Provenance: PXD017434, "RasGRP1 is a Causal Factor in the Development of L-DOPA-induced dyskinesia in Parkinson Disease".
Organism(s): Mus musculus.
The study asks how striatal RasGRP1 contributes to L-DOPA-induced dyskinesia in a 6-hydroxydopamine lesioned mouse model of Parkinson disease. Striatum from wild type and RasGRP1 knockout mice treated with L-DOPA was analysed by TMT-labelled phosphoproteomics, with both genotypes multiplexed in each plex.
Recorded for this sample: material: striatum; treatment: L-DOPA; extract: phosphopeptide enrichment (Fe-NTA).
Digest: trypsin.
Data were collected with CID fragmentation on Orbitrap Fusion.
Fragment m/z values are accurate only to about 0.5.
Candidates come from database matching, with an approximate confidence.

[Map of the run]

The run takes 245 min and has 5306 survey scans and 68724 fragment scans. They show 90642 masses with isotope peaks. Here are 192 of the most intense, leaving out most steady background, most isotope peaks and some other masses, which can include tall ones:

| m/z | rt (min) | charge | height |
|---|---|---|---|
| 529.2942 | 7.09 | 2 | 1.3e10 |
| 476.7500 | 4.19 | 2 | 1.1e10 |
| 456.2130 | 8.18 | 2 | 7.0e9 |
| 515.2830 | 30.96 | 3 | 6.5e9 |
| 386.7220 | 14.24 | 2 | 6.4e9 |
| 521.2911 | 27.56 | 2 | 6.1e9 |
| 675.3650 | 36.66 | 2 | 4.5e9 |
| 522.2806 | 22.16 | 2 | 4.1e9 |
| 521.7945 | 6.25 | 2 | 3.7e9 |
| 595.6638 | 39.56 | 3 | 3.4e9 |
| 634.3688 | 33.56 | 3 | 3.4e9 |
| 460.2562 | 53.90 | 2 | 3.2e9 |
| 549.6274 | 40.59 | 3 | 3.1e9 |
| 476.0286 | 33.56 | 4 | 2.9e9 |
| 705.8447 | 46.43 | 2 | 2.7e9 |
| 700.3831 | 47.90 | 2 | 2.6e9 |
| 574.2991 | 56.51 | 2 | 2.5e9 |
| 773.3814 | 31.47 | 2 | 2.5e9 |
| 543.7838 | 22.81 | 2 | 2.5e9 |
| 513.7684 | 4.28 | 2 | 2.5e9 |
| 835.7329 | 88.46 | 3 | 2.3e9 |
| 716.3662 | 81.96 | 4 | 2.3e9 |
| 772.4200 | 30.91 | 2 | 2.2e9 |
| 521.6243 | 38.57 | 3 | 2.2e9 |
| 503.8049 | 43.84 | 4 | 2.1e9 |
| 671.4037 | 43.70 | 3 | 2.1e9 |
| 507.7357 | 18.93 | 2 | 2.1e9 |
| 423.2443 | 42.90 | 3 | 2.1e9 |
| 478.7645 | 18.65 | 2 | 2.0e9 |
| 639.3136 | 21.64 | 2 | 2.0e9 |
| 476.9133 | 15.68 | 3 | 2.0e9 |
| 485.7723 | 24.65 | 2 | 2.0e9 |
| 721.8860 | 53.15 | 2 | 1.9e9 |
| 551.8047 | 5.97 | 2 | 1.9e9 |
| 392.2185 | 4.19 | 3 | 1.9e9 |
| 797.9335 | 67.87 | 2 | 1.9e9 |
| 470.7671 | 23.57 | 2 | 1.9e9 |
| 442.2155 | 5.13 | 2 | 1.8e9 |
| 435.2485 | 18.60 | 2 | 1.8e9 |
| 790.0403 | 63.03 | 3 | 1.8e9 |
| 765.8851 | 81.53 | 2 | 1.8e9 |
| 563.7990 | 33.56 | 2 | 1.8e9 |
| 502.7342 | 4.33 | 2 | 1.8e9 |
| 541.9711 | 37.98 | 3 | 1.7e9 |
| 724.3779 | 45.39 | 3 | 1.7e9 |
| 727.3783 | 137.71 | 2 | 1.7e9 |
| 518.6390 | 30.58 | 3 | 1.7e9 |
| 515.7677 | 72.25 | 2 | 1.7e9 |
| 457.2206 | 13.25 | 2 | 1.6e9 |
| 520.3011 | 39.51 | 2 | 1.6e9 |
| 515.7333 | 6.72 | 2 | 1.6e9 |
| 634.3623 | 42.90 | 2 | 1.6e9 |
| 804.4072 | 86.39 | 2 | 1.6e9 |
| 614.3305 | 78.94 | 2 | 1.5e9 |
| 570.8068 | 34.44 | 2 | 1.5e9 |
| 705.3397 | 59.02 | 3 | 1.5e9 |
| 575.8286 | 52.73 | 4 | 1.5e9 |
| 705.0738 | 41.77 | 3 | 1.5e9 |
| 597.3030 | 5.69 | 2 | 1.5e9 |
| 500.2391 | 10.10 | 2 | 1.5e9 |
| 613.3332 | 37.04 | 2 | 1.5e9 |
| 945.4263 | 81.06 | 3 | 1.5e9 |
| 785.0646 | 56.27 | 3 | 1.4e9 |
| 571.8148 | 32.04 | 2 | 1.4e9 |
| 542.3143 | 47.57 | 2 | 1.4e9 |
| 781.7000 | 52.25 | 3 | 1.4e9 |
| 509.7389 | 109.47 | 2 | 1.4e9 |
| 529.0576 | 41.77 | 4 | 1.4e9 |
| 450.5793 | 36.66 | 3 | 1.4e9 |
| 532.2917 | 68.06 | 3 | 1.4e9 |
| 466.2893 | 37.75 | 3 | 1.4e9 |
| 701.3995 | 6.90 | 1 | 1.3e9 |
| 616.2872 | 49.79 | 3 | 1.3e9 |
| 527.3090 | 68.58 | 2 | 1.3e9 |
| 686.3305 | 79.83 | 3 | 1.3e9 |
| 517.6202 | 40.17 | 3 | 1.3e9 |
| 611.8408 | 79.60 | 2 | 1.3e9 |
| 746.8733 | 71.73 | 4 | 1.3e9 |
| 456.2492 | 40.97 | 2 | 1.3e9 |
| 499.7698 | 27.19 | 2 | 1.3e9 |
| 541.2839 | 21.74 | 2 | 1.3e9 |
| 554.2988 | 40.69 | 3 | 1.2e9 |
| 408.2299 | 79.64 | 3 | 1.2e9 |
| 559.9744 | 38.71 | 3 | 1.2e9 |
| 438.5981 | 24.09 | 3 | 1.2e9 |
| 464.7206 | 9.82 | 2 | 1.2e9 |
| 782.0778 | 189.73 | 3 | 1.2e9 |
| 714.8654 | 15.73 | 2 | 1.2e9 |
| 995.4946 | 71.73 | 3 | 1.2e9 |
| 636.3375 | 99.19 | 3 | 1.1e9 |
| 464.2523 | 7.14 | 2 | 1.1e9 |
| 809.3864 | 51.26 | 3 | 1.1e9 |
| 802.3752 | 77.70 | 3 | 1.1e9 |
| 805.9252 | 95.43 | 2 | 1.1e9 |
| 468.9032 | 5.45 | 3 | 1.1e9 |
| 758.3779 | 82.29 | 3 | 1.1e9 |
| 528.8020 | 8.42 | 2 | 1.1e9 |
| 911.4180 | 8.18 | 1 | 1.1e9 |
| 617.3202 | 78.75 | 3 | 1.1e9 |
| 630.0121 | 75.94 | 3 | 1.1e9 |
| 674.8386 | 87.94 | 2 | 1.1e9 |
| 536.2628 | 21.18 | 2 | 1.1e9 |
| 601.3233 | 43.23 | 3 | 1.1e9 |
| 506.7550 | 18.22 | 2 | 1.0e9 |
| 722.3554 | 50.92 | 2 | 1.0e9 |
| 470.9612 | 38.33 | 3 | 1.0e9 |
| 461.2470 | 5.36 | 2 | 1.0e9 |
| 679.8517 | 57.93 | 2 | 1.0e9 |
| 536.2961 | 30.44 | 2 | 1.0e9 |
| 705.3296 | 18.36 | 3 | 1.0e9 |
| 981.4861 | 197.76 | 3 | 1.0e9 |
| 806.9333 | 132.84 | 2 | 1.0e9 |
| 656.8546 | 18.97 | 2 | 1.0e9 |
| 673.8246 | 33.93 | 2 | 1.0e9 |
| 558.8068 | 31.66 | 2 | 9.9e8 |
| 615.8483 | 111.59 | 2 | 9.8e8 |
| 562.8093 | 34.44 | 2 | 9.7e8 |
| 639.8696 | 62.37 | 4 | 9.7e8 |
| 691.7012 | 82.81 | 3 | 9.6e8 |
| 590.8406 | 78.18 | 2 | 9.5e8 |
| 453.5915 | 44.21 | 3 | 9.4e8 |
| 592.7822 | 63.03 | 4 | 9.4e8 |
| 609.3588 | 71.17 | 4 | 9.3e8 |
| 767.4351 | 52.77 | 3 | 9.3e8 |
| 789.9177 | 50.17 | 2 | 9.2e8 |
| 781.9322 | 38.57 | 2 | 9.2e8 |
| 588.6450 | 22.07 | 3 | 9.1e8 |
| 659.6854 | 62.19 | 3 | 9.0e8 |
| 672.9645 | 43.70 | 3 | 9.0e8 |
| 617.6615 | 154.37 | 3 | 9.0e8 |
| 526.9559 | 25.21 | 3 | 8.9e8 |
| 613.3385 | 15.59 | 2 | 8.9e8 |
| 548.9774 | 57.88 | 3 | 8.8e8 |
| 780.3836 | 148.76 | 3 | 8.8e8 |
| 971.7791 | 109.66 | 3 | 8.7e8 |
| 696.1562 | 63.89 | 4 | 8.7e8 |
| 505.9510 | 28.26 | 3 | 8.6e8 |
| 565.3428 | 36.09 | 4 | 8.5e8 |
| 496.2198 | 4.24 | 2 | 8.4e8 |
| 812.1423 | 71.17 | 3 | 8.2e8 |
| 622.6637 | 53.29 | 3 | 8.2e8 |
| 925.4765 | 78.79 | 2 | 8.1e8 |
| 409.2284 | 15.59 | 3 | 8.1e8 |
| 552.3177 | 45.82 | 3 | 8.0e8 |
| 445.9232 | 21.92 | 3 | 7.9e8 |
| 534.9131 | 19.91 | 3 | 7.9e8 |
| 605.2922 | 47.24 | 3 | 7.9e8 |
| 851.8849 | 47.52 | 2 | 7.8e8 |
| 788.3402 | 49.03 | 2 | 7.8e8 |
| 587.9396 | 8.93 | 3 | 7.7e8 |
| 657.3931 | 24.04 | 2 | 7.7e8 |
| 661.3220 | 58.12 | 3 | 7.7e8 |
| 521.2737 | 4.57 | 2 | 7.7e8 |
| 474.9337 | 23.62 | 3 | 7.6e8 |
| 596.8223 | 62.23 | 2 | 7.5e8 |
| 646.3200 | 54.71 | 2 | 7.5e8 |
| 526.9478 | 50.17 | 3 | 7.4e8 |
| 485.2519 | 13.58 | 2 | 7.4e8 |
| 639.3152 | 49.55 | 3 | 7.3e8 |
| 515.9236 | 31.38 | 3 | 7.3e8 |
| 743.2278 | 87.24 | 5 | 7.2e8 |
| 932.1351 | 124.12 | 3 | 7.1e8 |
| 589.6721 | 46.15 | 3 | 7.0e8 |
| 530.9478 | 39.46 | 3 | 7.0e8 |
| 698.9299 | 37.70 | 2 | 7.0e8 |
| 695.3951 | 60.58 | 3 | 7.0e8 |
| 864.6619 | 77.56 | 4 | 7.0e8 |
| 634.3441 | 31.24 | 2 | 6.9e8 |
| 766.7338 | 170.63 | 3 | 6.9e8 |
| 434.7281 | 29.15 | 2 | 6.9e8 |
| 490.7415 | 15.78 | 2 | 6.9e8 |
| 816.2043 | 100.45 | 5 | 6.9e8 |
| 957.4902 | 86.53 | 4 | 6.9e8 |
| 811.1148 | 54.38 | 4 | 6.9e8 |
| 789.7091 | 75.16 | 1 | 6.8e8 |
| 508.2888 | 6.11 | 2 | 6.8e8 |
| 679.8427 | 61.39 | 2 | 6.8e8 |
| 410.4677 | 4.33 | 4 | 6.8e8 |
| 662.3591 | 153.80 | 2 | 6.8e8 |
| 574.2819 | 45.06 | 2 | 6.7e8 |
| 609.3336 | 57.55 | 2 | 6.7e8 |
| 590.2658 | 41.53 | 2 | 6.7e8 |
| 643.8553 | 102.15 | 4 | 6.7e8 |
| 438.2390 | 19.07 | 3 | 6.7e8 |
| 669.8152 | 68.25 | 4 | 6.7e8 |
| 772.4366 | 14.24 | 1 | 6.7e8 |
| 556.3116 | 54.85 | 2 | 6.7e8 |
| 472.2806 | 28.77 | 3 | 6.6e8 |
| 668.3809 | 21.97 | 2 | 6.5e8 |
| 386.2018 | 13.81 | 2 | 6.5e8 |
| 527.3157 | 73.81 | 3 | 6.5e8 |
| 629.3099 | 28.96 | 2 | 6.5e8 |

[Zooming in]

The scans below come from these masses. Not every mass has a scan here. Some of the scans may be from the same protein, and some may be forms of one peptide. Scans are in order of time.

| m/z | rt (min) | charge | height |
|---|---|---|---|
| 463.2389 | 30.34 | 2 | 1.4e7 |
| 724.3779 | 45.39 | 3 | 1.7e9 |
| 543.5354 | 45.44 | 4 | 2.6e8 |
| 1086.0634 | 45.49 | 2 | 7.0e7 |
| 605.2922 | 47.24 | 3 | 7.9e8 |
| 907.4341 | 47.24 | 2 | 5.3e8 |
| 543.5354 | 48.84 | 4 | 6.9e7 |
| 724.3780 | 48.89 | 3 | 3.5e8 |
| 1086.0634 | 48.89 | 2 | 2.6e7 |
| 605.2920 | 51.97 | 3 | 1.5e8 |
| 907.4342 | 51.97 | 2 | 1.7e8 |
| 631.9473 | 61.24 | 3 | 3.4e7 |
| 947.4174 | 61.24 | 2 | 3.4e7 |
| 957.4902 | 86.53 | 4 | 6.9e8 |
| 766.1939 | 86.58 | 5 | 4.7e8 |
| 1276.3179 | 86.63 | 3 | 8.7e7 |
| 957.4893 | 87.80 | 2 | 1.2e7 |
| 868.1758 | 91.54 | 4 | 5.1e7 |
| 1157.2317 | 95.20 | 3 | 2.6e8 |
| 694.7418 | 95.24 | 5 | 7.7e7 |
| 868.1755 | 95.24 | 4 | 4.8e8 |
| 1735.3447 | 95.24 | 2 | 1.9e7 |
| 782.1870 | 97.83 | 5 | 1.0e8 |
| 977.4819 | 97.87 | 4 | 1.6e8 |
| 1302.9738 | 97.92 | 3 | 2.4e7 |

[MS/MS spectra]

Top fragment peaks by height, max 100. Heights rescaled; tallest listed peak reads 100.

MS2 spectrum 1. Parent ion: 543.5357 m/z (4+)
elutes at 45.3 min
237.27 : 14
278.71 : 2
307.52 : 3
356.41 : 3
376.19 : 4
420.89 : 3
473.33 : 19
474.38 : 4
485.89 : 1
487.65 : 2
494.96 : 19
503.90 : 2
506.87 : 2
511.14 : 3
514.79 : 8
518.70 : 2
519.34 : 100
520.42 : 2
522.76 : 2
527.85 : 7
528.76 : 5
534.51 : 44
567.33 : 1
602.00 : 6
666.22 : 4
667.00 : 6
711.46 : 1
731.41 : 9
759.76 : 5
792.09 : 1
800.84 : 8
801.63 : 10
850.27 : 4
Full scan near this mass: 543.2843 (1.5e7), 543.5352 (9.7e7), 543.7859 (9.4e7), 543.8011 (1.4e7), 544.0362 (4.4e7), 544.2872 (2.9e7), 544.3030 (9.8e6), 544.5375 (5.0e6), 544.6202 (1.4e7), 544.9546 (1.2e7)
Fragment annotation:
376.19,y1
473.33,y2
237.27,y2 2+
356.41,y4 2+
420.89,y5 2+
602.00,b8 2+
666.22,b9 2+
850.27,b12 2+
278.71,y3-H3PO4 2+
307.52,y4-H3PO4 2+
800.84,b12-H3PO4 2+
519.34,precursor-H3PO4 4+
474.38,y2 13C
Leading candidate: (tmt)-K(tmt)AEGAGTEEEGT(ph)PK(tmt)
Confidence in the match: 90%
Protein: Brain acid soluble protein 1 (Basp1, Q91XV3)

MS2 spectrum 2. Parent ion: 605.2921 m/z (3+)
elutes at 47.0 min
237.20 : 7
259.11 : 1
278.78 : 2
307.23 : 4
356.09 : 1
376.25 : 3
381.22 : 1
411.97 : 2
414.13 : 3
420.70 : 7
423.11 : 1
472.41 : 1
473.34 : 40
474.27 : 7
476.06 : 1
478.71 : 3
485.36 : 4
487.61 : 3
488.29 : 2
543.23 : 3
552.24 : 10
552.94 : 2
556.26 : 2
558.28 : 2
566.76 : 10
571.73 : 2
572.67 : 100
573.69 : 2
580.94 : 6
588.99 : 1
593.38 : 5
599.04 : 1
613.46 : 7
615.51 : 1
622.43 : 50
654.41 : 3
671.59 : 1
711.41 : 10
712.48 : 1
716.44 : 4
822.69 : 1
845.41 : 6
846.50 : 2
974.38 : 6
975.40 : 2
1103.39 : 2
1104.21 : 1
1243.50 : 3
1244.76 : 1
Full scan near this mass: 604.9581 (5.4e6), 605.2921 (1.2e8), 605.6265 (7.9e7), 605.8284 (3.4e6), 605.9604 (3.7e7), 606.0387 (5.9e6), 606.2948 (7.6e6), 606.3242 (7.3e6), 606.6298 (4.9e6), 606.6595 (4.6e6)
Against scan 1, this peptide measures about 357.26 Da lighter. The peaks in common include scan 1's y1, y2, y2 2+ and y5 2+.
Fragment annotation:
376.25,y1
473.34,y2
237.20,y2 2+
654.41,y3
711.41,y4
420.70,y5 2+
485.36,y6 2+
558.28,b4
716.44,b6
845.41,b7
974.38,b8
1103.39,b9
552.24,b9 2+
580.94,b10 2+
556.26,y3-H3PO4
278.78,y3-H3PO4 2+
613.46,y4-H3PO4
307.23,y4-H3PO4 2+
414.13,b7-H2O 2+
478.71,b8-H2O 2+
543.23,b9-H2O 2+
1243.50,b11-H3PO4
622.43,b11-H3PO4 2+
572.67,precursor-H3PO4 3+
474.27,y2 13C
712.48,y4 13C
846.50,b7 13C
975.40,b8 13C
1104.21,b9 13C
Leading candidate: (tmt)-AEGAGTEEEGT(ph)PK(tmt)
Confidence in the match: 99%
Protein: Brain acid soluble protein 1 (Basp1, Q91XV3)

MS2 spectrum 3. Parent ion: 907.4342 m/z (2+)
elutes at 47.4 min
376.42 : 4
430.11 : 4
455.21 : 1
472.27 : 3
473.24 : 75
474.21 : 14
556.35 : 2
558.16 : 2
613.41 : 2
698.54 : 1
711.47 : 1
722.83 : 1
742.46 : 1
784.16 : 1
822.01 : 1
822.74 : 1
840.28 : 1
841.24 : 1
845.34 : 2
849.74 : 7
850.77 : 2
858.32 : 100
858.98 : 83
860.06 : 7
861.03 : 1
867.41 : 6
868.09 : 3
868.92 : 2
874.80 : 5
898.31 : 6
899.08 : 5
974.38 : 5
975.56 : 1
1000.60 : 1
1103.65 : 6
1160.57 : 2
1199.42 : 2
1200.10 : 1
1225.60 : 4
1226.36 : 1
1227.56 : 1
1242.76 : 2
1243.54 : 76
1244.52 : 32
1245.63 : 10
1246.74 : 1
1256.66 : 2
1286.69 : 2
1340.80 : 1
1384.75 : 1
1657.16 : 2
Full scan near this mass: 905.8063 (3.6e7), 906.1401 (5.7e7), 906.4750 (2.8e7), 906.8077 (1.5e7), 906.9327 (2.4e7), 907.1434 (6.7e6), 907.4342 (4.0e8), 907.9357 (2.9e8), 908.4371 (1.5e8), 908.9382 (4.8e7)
Same neutral mass as scan 2, in a different charge state and at about the same time. Recurring here: scan 2's b4, b8, b9, y1 and y2.
Fragment annotation:
376.42,y1
473.24,y2
1199.42,y8
430.11,b2
558.16,b4
974.38,b8
1103.65,b9
1160.57,b10
556.35,y3-H3PO4
613.41,y4-H3PO4
1286.69,y11-H3PO4
1243.54,b11-H3PO4
858.32,precursor-H3PO4 2+
898.31,precursor-H2O 2+
474.21,y2 13C
975.56,b8 13C
1244.52,b11-H3PO4 13C
Leading candidate: (tmt)-AEGAGTEEEGT(ph)PK(tmt)
Confidence in the match: 99%
Protein: Brain acid soluble protein 1 (Basp1, Q91XV3)

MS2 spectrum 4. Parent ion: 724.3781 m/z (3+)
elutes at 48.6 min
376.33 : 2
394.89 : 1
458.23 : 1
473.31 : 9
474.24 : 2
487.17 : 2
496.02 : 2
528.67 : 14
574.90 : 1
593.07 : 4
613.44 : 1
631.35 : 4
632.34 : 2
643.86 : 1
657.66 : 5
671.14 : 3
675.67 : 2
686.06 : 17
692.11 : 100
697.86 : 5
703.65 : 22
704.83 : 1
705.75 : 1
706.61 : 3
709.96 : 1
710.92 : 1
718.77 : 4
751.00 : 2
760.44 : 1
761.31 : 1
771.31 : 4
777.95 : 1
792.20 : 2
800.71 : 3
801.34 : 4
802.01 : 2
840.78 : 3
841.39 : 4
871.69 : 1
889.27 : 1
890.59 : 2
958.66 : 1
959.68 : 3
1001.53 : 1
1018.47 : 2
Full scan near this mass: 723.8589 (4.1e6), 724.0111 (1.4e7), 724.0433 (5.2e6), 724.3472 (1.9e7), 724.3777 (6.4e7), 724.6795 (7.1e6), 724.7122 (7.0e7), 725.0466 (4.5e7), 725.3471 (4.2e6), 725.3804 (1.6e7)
Fragment annotation:
473.31,y2
631.35,y4
1018.47,y7
706.61,b9 2+
528.67,b7-H3PO4 2+
593.07,b8-H3PO4 2+
657.66,b9-H3PO4 2+
801.34,b12-H3PO4 2+
692.11,precursor-H3PO4 3+
474.24,y2 13C
632.34,y4 13C
Leading candidate: (tmt)-K(tmt)AEGAGT(ph)EEEGTPK(tmt)
Confidence in the match: 99%
Protein: Brain acid soluble protein 1 (Basp1, Q91XV3)

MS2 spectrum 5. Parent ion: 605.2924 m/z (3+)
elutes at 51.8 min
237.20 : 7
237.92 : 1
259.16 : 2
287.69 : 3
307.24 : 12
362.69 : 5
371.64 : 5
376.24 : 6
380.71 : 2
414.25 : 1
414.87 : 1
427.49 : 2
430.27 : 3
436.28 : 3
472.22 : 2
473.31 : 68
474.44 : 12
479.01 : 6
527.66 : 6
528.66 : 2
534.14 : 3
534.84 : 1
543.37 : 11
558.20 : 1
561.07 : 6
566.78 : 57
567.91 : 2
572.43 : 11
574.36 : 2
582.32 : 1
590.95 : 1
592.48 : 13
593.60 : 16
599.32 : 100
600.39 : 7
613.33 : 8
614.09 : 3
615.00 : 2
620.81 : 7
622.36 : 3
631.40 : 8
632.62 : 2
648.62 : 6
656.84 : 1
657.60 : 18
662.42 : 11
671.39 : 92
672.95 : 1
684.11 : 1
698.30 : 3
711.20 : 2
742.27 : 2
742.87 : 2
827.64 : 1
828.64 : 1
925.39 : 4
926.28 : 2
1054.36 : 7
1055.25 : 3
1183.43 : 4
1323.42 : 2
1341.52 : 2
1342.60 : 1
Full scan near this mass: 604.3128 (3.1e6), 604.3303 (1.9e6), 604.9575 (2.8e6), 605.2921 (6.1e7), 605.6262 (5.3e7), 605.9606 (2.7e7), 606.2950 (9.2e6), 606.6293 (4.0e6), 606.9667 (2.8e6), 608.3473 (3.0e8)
The same precursor as scan 2, but 5 min later. A modification may sit on another residue here, which would move the fragments between the two sites. Shared peaks include that scan's y1, y2 and y2 2+.
Fragment annotation:
376.24,y1
473.31,y2
237.20,y2 2+
287.69,y3 2+
631.40,y4
430.27,b2
925.39,b7
1054.36,b8
527.66,b8 2+
1183.43,b9
592.48,b9 2+
620.81,b10 2+
1341.52,b11
671.39,b11 2+
613.33,y4-H2O
307.24,y4-H2O 2+
436.28,y6-H2O 2+
698.30,b6-H3PO4
479.01,b8-H3PO4 2+
543.37,b9-H3PO4 2+
1323.42,b11-H2O
622.36,b11-H3PO4 2+
662.42,b11-H2O 2+
599.32,precursor-H2O 3+
474.44,y2 13C
926.28,b7 13C
1055.25,b8 13C
1342.60,b11 13C
Leading candidate: (tmt)-AEGAGT(ph)EEEGTPK(tmt)
Confidence in the match: 99%
Protein: Brain acid soluble protein 1 (Basp1, Q91XV3)

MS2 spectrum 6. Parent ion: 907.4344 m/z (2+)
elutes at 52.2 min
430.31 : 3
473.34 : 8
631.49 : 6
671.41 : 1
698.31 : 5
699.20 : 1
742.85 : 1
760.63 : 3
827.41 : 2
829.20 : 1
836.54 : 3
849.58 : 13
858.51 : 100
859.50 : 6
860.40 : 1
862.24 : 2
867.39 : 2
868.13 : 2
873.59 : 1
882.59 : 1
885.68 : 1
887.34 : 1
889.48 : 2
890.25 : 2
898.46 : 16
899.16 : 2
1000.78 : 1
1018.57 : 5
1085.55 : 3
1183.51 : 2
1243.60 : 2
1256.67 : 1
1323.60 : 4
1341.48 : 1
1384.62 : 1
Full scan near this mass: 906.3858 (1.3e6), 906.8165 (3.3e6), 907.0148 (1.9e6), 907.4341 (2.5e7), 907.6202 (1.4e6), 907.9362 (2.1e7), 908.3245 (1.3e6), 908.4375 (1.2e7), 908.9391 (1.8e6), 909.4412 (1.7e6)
The same neutral mass as scan 5, in a different charge state and at about the same time. Recurring here: scan 5's b2, b9, y2 and y4.
Fragment annotation:
473.34,y2
631.49,y4
760.63,y5
1018.57,y7
430.31,b2
1183.51,b9
698.31,b6-H3PO4
827.41,b7-H3PO4
1085.55,b9-H3PO4
1243.60,b11-H3PO4
1323.60,b11-H2O
858.51,precursor-H3PO4 2+
898.46,precursor-H2O 2+
699.20,b6-H3PO4 13C
Leading candidate: (tmt)-AEGAGT(ph)EEEGTPK(tmt)
Confidence in the match: 99%
Protein: Brain acid soluble protein 1 (Basp1, Q91XV3)

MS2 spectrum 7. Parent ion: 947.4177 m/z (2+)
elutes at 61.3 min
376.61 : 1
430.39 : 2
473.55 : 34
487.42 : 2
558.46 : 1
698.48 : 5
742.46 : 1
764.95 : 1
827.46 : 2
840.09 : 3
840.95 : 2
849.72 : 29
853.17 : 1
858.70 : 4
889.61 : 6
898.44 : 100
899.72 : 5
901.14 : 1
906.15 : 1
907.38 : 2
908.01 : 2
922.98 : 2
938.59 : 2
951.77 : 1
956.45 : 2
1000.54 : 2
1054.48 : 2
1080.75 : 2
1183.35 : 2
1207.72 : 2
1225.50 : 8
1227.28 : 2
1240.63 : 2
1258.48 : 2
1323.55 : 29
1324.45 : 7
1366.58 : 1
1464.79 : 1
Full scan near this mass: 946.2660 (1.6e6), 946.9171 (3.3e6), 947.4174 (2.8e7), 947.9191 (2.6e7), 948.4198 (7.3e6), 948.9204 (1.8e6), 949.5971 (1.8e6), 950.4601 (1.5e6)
Compared with scan 5, the neutral mass is about 79.97 Da heavier. Shared peaks include that scan's b2, b9 and y2.
Fragment annotation:
473.55,y2
430.39,b2
1183.35,b9
1240.63,b10
742.46,y5-H3PO4
1000.54,y7-H3PO4
698.48,b6-H3PO4
827.46,b7-H3PO4
956.45,b8-H3PO4
1323.55,b11-H3PO4
898.44,precursor-H3PO4 2+
938.59,precursor-H2O 2+
1324.45,b11-H3PO4 13C
Leading candidate: (tmt)-AEGAGT(ph)EEEGT(ph)PK(tmt)
Confidence in the match: 99%
Protein: Brain acid soluble protein 1 (Basp1, Q91XV3)

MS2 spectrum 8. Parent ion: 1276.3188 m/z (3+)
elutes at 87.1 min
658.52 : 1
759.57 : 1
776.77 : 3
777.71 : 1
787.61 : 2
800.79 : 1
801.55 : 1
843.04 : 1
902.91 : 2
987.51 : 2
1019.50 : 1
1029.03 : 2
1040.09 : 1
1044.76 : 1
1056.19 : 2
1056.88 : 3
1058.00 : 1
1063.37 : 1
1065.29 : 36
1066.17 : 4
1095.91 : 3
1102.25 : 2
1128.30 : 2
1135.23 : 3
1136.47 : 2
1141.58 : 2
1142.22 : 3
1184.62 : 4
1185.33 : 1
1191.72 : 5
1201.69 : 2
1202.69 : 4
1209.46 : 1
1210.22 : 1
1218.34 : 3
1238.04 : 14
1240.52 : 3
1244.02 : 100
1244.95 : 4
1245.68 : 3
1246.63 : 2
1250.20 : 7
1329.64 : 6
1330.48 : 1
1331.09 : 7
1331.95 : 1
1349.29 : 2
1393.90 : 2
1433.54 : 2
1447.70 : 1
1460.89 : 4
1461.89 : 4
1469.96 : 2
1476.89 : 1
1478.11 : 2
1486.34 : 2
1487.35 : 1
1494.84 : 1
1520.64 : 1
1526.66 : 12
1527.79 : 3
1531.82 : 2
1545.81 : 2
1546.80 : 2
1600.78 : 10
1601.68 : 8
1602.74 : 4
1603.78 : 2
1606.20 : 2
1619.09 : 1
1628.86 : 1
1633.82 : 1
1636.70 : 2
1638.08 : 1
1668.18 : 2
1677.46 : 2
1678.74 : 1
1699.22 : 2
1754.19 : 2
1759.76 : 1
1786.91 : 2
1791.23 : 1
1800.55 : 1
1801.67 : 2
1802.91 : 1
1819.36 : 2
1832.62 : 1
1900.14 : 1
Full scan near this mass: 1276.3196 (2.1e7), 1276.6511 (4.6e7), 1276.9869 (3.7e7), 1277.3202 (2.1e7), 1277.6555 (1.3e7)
Fragment annotation:
776.77,y5
1329.64,y11
1065.29,y16 2+
1202.69,b8
1460.89,b10
1526.66,b23 2+
1056.19,y16-H2O 2+
1135.23,y18-H3PO4 2+
1600.78,b12-H3PO4
1677.46,b27-H3PO4 2+
1244.02,precursor-H3PO4 3+
777.71,y5 13C
1330.48,y11 13C
1461.89,b10 13C
1601.68,b12-H3PO4 13C
Leading candidate: (tmt)-K(tmt)AEGAGTEEEGT(ph)PK(tmt)ESEPQAAADATEVK(tmt)
Confidence in the match: 85%
Close rivals: something unlisted (15%)
Protein: Brain acid soluble protein 1 (Basp1, Q91XV3)

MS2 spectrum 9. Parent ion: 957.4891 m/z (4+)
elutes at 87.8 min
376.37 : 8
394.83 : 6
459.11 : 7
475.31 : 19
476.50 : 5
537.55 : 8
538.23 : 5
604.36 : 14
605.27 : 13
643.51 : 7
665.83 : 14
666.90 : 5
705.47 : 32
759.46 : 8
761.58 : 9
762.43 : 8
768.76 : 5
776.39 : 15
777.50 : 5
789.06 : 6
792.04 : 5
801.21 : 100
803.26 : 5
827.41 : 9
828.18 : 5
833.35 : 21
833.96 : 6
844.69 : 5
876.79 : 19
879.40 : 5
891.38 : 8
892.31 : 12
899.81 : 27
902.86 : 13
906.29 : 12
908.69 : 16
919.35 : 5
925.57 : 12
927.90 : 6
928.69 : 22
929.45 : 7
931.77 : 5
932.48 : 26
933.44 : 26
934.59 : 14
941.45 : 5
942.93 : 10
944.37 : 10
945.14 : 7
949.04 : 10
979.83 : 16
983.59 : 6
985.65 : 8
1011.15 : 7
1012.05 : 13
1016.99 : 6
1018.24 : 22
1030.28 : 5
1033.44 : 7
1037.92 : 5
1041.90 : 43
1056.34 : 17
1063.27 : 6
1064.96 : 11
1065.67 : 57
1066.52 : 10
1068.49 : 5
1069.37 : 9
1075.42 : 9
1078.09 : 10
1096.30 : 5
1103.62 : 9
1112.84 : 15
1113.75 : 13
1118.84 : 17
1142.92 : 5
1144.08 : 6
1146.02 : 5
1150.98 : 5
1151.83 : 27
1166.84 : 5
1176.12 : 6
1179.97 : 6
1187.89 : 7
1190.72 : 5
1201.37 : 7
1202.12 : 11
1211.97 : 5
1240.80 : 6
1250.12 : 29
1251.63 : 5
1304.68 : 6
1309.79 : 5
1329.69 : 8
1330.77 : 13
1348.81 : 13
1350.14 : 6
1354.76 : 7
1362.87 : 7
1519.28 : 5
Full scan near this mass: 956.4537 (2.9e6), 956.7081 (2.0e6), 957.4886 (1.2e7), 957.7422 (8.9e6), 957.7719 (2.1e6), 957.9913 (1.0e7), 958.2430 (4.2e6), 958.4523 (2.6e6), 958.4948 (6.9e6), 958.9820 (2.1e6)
Same neutral mass as scan 8, at another charge. Recurring here: scan 8's y5, y11 and y16 2+.
Fragment annotation:
376.37,y1
475.31,y2
604.36,y3
705.47,y4
776.39,y5
891.38,y6
1033.44,y8
1329.69,y11
1064.96,y16 2+
844.69,b4
537.55,b7 2+
761.58,b15 3+
908.69,b19 3+
1041.90,b24 3+
801.21,b12-H3PO4 2+
1348.81,b20-H3PO4 2+
476.50,y2 13C
777.50,y5 13C
Leading candidate: (tmt)-K(tmt)AEGAGTEEEGT(ph)PK(tmt)ESEPQAAADATEVK(tmt)
Confidence in the match: 80%
Close rivals: (tmt)-K(tmt)AEGAGTEEEGTPK(tmt)ES(ph)EPQAAADATEVK(tmt) (10%); (tmt)-K(tmt)AEGAGT(ph)EEEGTPK(tmt)ESEPQAAADATEVK(tmt) (5%)
Protein: Brain acid soluble protein 1 (Basp1, Q91XV3)

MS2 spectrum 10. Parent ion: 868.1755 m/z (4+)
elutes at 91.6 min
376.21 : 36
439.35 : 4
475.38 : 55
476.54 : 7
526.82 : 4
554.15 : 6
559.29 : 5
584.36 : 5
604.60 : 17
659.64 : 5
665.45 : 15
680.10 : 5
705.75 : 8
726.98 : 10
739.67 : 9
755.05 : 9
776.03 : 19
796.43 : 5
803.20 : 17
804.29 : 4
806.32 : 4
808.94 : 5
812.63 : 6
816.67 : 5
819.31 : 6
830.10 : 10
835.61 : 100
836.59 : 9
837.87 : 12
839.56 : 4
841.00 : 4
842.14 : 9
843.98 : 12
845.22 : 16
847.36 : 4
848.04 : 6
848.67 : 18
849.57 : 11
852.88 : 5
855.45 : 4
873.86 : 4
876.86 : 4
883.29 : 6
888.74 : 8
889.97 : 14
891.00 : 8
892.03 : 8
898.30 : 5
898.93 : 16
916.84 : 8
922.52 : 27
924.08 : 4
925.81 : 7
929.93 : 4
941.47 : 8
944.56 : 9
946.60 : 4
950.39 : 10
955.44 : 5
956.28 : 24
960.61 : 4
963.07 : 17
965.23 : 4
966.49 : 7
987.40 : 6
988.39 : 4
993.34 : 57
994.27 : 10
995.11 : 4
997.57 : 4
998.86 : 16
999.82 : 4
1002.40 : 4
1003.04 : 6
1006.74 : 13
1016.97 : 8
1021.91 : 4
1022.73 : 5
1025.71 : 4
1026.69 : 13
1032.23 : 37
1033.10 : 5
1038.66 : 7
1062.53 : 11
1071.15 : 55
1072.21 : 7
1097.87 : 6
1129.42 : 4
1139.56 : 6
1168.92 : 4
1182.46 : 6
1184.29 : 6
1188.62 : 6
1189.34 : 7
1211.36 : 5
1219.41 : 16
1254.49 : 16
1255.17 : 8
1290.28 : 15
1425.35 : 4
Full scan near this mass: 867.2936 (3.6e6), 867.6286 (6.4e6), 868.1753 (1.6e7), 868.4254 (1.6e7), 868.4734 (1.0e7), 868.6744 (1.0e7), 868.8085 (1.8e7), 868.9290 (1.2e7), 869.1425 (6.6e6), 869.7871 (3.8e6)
Fragment annotation:
376.21,y1
475.38,y2
665.45,y11 2+
837.87,y14 2+
1016.97,y15 2+
845.22,b7
963.07,b14 2+
1006.74,b15 2+
1071.15,b16 2+
1219.41,b19 2+
1254.49,b20 2+
1290.28,b21 2+
944.56,y7-H2O
1021.91,b16-H3PO4 2+
843.98,precursor-H3PO4 4+
476.54,y2 13C
Leading candidate: (tmt)-AEGAGTEEEGT(ph)PK(tmt)ESEPQAAADATEVK(tmt)
Confidence in the match: 60%
Close rivals: (tmt)-AEGAGT(ph)EEEGTPK(tmt)ESEPQAAADATEVK(tmt) (35%)
Protein: Brain acid soluble protein 1 (Basp1, Q91XV3)

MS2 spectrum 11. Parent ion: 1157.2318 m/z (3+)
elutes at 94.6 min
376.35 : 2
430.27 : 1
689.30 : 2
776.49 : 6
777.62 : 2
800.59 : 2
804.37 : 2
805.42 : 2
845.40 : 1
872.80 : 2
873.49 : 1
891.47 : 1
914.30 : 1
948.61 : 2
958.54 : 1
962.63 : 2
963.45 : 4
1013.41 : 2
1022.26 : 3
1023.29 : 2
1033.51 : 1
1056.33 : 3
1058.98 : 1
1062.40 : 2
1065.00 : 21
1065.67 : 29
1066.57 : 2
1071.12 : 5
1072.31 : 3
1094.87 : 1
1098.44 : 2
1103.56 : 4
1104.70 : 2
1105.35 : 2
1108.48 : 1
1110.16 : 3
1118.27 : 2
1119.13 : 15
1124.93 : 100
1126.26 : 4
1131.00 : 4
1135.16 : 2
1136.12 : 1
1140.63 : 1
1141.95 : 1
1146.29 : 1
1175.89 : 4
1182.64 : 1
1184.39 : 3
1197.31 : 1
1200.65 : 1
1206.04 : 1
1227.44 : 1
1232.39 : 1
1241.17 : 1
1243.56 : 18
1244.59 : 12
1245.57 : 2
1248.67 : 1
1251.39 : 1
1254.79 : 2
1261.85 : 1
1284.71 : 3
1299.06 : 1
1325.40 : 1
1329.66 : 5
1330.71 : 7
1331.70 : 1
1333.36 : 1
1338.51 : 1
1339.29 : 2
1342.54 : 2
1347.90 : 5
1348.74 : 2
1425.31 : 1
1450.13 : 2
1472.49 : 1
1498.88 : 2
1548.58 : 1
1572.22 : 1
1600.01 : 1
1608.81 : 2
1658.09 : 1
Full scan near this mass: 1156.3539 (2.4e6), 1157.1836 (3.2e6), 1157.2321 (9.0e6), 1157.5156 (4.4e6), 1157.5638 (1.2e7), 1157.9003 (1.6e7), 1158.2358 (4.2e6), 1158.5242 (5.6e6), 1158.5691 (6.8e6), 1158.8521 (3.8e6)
Against scan 8, the neutral mass is about 357.26 Da lighter. The peaks in common include that scan's y5, y11 and y16 2+. Moved by the same mass, divided by the ion's charge: that scan's b10 to 1103.56 (b9 here), b23 2+ to 1347.90 (b22 2+ here).
Fragment annotation:
776.49,y5
1329.66,y11
1065.00,y16 2+
1184.39,y18 2+
1103.56,b9
963.45,b14 2+
1119.13,b17 2+
1254.79,b20 2+
1347.90,b22 2+
1056.33,y16-H2O 2+
1243.56,b11-H3PO4
1022.26,b16-H3PO4 2+
1124.93,precursor-H3PO4 3+
777.62,y5 13C
1244.59,b11-H3PO4 13C
Leading candidate: (tmt)-AEGAGTEEEGT(ph)PK(tmt)ESEPQAAADATEVK(tmt)
Confidence in the match: 80%
Close rivals: (tmt)-AEGAGTEEEGTPK(tmt)ES(ph)EPQAAADATEVK(tmt) (15%)
Protein: Brain acid soluble protein 1 (Basp1, Q91XV3)

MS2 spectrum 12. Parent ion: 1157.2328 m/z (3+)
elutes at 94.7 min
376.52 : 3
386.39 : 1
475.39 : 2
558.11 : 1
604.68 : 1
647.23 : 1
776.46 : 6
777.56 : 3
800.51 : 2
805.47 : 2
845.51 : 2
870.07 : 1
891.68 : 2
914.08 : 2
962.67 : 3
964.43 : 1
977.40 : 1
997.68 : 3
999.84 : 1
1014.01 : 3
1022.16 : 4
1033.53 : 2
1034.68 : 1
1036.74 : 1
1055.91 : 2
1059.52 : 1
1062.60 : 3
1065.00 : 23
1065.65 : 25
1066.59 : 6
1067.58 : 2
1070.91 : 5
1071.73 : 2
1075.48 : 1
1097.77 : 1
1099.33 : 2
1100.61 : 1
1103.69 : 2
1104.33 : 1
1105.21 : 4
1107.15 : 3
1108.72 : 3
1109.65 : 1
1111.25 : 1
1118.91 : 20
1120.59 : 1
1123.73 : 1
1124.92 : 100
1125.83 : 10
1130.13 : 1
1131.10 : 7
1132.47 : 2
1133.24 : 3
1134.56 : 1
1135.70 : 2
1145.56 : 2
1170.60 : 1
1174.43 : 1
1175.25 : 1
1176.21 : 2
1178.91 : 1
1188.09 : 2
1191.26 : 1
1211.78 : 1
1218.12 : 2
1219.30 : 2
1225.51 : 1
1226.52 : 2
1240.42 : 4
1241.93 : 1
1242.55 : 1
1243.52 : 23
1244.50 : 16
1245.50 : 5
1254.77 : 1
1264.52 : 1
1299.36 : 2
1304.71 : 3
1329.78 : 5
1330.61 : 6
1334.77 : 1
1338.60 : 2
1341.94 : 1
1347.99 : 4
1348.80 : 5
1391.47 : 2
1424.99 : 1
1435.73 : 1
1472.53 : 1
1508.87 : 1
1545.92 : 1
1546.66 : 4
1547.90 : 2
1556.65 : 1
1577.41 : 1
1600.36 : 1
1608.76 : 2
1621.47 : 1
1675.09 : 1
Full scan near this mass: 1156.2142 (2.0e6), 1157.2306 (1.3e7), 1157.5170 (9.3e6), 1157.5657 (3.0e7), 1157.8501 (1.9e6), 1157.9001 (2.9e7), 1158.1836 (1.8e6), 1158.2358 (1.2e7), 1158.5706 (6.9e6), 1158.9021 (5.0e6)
Relative to scan 8, this peptide measures about 357.26 Da lighter. Recurring here: scan 8's y5, y11 and y16 2+. Moved by the same mass, divided by the ion's charge: scan 8's b8 to 845.51 (b7 here), b23 2+ to 1347.99 (b22 2+ here).
Fragment annotation:
376.52,y1
776.46,y5
891.68,y6
962.67,y7
1329.78,y11
1065.00,y16 2+
845.51,b7
1347.99,b22 2+
1243.52,b11-H3PO4
997.68,b15-H2O 2+
1022.16,b16-H3PO4 2+
1124.92,precursor-H3PO4 3+
777.56,y5 13C
1244.50,b11-H3PO4 13C
Leading candidate: (tmt)-AEGAGTEEEGT(ph)PK(tmt)ESEPQAAADATEVK(tmt)
Confidence in the match: 90%
Protein: Brain acid soluble protein 1 (Basp1, Q91XV3)

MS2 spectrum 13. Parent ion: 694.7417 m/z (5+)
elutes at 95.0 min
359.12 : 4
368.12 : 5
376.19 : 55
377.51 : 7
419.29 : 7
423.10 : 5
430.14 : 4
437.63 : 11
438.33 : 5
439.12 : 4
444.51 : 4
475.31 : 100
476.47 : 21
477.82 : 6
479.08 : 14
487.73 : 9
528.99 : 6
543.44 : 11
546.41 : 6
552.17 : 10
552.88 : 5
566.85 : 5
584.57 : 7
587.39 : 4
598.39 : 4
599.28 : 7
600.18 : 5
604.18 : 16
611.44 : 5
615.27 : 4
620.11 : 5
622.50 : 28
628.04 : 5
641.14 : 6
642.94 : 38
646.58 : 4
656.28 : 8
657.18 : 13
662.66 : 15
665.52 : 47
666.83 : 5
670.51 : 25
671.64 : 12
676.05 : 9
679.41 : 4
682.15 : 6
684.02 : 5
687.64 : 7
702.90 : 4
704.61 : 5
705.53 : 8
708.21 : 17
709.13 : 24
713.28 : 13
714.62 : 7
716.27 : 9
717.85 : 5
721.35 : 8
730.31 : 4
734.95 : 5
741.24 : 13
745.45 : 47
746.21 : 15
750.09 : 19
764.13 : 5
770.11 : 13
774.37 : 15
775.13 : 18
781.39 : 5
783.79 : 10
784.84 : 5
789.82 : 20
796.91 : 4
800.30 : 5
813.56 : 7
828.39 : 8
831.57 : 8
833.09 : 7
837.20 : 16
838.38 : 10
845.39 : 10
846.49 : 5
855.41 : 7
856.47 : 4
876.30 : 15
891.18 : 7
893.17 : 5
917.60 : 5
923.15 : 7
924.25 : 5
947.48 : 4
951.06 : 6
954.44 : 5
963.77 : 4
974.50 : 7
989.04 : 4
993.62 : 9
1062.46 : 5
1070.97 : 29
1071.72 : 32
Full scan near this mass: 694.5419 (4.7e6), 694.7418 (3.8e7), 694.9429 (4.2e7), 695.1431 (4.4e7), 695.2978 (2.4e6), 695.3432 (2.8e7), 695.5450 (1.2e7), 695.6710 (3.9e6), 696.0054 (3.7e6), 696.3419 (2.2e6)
Relative to scan 2, this peptide measures about 1655.82 Da heavier. Recurring here: scan 2's b6, b7, b8 and y1.
Fragment annotation:
376.19,y1
475.31,y2
604.18,y3
705.53,y4
665.52,y11 2+
789.82,y18 3+
430.14,b2
615.27,b5
716.27,b6
845.39,b7
974.50,b8
1070.97,b16 2+ or b17-H3PO4 2+
476.47,y2 13C
846.49,b7 13C
Leading candidate: (tmt)-AEGAGTEEEGT(ph)PK(tmt)ESEPQAAADATEVK(tmt)
Confidence in the match: 60%
Close rivals: (tmt)-AEGAGTEEEGTPK(tmt)ES(ph)EPQAAADATEVK(tmt) (30%); (tmt)-AEGAGTEEEGTPK(tmt)ESEPQAAADAT(ph)EVK(tmt) (5%)
Protein: Brain acid soluble protein 1 (Basp1, Q91XV3)

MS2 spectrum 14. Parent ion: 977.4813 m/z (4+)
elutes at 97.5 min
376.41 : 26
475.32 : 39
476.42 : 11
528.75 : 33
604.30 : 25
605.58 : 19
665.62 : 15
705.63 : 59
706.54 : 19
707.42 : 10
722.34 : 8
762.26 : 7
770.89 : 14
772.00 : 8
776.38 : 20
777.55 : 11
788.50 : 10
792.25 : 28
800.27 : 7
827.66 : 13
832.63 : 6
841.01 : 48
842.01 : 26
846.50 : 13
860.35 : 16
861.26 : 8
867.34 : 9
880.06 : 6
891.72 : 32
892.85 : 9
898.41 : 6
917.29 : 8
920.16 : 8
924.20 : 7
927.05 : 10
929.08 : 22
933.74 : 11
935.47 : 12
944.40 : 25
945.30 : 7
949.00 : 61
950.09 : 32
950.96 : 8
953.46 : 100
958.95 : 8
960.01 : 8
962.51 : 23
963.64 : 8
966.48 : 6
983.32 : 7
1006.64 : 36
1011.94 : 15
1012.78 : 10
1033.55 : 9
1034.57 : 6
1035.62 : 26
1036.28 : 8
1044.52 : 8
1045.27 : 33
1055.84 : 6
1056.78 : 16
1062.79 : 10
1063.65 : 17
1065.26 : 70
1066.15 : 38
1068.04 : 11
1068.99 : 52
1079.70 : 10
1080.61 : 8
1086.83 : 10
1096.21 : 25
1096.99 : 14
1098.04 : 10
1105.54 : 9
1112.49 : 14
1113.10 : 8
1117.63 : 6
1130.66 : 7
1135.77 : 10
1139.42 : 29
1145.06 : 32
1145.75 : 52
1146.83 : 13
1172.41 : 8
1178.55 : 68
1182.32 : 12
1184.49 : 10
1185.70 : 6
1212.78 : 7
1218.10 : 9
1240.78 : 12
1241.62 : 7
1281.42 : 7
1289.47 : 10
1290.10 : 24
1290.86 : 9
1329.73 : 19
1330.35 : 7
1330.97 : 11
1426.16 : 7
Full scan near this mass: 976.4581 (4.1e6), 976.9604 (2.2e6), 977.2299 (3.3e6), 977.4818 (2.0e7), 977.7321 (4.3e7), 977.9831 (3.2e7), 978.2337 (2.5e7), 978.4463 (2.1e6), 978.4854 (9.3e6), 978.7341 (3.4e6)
Relative to scan 12, this peptide measures about 437.22 Da heavier. Recurring here: that scan's y1, y6, y7 and y16 2+.
Fragment annotation:
376.41,y1
475.32,y2
604.30,y3
705.63,y4
891.72,y6
962.51,y7
1033.55,y8
665.62,y11 2+
1065.26,y16 2+
1184.49,y18 2+
935.47,b19 3+
1006.64,b22 3+
1145.06,b26 3+
1055.84,b7-H3PO4
528.75,b7-H3PO4 2+
722.34,b10-H3PO4 2+
841.01,b12-H3PO4 2+
1240.78,b17-H3PO4 2+
770.89,b10 2+ or y17 3+
827.66,b4-NH3 or b17-H3PO4 3+
1289.47,b18-H3PO4 2+ or b17 2+
953.46,precursor-H3PO4 4+
476.42,y2 13C
706.54,y4 13C
892.85,y6 13C
963.64,y7 13C
1034.57,y8 13C
Leading candidate: (tmt)-K(tmt)AEGAGT(ph)EEEGT(ph)PK(tmt)ESEPQAAADATEVK(tmt)
Confidence in the match: 95%
Protein: Brain acid soluble protein 1 (Basp1, Q91XV3)

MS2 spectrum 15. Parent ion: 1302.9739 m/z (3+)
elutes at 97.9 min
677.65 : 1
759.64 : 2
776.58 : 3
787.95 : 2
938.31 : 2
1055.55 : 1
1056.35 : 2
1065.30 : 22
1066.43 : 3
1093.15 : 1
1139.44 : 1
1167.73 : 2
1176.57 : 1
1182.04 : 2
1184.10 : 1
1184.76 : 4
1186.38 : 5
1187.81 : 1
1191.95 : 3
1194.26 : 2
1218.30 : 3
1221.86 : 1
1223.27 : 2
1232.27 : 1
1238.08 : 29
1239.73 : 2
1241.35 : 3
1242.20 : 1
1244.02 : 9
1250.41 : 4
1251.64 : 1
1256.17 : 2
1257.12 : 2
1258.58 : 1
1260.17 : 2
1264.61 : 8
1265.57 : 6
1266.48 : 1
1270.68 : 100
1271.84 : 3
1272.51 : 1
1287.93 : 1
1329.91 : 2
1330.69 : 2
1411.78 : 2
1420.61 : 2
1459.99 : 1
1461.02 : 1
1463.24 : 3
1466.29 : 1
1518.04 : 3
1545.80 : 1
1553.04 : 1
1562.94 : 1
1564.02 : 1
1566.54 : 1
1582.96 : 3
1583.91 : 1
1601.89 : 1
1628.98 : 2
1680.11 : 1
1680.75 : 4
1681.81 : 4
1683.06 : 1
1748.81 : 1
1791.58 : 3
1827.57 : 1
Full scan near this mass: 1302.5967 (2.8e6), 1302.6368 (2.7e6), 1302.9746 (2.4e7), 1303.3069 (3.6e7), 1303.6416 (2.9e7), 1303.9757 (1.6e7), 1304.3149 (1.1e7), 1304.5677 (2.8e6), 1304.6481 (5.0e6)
Fragment annotation:
776.58,y5
1065.30,y16 2+
1411.78,b9
1239.73,y19-H2O 2+
1184.76,b8-H3PO4
1264.61,b8-H2O
1680.75,b12-H3PO4
1270.68,precursor-H3PO4 3+
1681.81,b12-H3PO4 13C
Leading candidate: (tmt)-K(tmt)AEGAGT(ph)EEEGT(ph)PK(tmt)ESEPQAAADATEVK(tmt)
Confidence in the match: 98%
Protein: Brain acid soluble protein 1 (Basp1, Q91XV3)

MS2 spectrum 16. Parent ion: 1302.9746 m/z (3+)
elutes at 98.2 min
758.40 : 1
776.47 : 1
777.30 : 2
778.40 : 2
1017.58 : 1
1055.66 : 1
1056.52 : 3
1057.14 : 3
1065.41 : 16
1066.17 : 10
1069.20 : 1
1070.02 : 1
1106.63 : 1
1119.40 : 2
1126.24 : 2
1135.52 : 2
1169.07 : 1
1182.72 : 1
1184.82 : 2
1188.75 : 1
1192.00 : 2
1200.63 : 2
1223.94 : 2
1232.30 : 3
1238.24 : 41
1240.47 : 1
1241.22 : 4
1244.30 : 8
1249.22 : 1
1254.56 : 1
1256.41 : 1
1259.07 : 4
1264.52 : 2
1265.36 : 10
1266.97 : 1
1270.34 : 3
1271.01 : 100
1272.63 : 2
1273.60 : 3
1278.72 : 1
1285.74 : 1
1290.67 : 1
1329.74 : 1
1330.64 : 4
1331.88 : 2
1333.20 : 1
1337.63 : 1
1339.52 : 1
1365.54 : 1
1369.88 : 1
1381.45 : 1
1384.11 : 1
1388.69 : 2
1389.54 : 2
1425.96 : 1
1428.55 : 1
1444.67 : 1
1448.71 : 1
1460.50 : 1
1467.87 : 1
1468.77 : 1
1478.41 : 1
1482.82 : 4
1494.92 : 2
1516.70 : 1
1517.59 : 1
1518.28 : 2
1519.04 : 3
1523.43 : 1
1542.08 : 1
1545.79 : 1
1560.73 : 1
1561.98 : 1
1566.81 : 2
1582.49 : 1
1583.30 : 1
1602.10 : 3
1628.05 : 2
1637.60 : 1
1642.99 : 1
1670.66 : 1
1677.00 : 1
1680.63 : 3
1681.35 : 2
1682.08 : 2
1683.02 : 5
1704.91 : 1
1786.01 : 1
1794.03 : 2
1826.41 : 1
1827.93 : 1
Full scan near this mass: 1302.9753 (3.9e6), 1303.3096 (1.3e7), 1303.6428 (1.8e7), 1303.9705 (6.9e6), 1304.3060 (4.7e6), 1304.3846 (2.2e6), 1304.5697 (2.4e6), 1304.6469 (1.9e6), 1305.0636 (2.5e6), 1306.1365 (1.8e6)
Fragment annotation:
1065.41,y16 2+
1602.10,b24 2+
1680.63,b12-H3PO4
Leading candidate: (tmt)-K(tmt)AEGAGT(ph)EEEGT(ph)PK(tmt)ESEPQAAADATEVK(tmt)
Confidence in the match: 85%
Close rivals: something unlisted (15%)
Protein: Brain acid soluble protein 1 (Basp1, Q91XV3)

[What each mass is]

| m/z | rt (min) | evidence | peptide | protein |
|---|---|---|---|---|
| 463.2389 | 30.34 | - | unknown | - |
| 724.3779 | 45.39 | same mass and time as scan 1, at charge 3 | (tmt)-K(tmt)AEGAGTEEEGT(ph)PK(tmt) | Basp1 |
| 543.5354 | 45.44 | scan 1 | (tmt)-K(tmt)AEGAGTEEEGT(ph)PK(tmt) | Basp1 |
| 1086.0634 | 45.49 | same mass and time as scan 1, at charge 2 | (tmt)-K(tmt)AEGAGTEEEGT(ph)PK(tmt) | Basp1 |
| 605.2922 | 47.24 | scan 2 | (tmt)-AEGAGTEEEGT(ph)PK(tmt) | Basp1 |
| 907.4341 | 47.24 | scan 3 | (tmt)-AEGAGTEEEGT(ph)PK(tmt) | Basp1 |
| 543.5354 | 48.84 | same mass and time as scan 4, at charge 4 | (tmt)-K(tmt)AEGAGT(ph)EEEGTPK(tmt) | Basp1 |
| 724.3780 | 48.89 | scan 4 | (tmt)-K(tmt)AEGAGT(ph)EEEGTPK(tmt) | Basp1 |
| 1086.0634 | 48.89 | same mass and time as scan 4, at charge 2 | (tmt)-K(tmt)AEGAGT(ph)EEEGTPK(tmt) | Basp1 |
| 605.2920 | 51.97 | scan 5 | (tmt)-AEGAGT(ph)EEEGTPK(tmt) | Basp1 |
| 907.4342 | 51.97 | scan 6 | (tmt)-AEGAGT(ph)EEEGTPK(tmt) | Basp1 |
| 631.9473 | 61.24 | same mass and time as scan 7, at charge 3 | (tmt)-AEGAGT(ph)EEEGT(ph)PK(tmt) | Basp1 |
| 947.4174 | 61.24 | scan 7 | (tmt)-AEGAGT(ph)EEEGT(ph)PK(tmt) | Basp1 |
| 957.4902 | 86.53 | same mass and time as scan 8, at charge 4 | (tmt)-K(tmt)AEGAGTEEEGT(ph)PK(tmt)ESEPQAAADATEVK(tmt) | Basp1 |
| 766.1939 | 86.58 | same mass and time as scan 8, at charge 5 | (tmt)-K(tmt)AEGAGTEEEGT(ph)PK(tmt)ESEPQAAADATEVK(tmt) | Basp1 |
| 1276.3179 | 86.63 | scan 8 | (tmt)-K(tmt)AEGAGTEEEGT(ph)PK(tmt)ESEPQAAADATEVK(tmt) | Basp1 |
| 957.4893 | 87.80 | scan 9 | (tmt)-K(tmt)AEGAGTEEEGT(ph)PK(tmt)ESEPQAAADATEVK(tmt) (site uncertain) | Basp1 |
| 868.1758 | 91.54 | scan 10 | (tmt)-AEGAGTEEEGT(ph)PK(tmt)ESEPQAAADATEVK(tmt) (site uncertain) | Basp1 |
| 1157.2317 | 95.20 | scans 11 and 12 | (tmt)-AEGAGTEEEGT(ph)PK(tmt)ESEPQAAADATEVK(tmt) | Basp1 |
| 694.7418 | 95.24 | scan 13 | (tmt)-AEGAGTEEEGT(ph)PK(tmt)ESEPQAAADATEVK(tmt) (site uncertain) | Basp1 |
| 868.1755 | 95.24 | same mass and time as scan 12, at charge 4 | (tmt)-AEGAGTEEEGT(ph)PK(tmt)ESEPQAAADATEVK(tmt) | Basp1 |
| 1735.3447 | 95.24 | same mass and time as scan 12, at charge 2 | (tmt)-AEGAGTEEEGT(ph)PK(tmt)ESEPQAAADATEVK(tmt) | Basp1 |
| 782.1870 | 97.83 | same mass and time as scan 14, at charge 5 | (tmt)-K(tmt)AEGAGT(ph)EEEGT(ph)PK(tmt)ESEPQAAADATEVK(tmt) | Basp1 |
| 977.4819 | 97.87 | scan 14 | (tmt)-K(tmt)AEGAGT(ph)EEEGT(ph)PK(tmt)ESEPQAAADATEVK(tmt) | Basp1 |
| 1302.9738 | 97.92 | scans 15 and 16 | (tmt)-K(tmt)AEGAGT(ph)EEEGT(ph)PK(tmt)ESEPQAAADATEVK(tmt) | Basp1 |

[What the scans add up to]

- Scans 1, 2, 3, 4, 5, 6, 7, 8, 9, 10, 11, 12, 13, 14, 15 and 16: 4 peptides of Brain acid soluble protein 1 (Basp1, Q91XV3). These scans cover residues 25-52 of its 226 residues.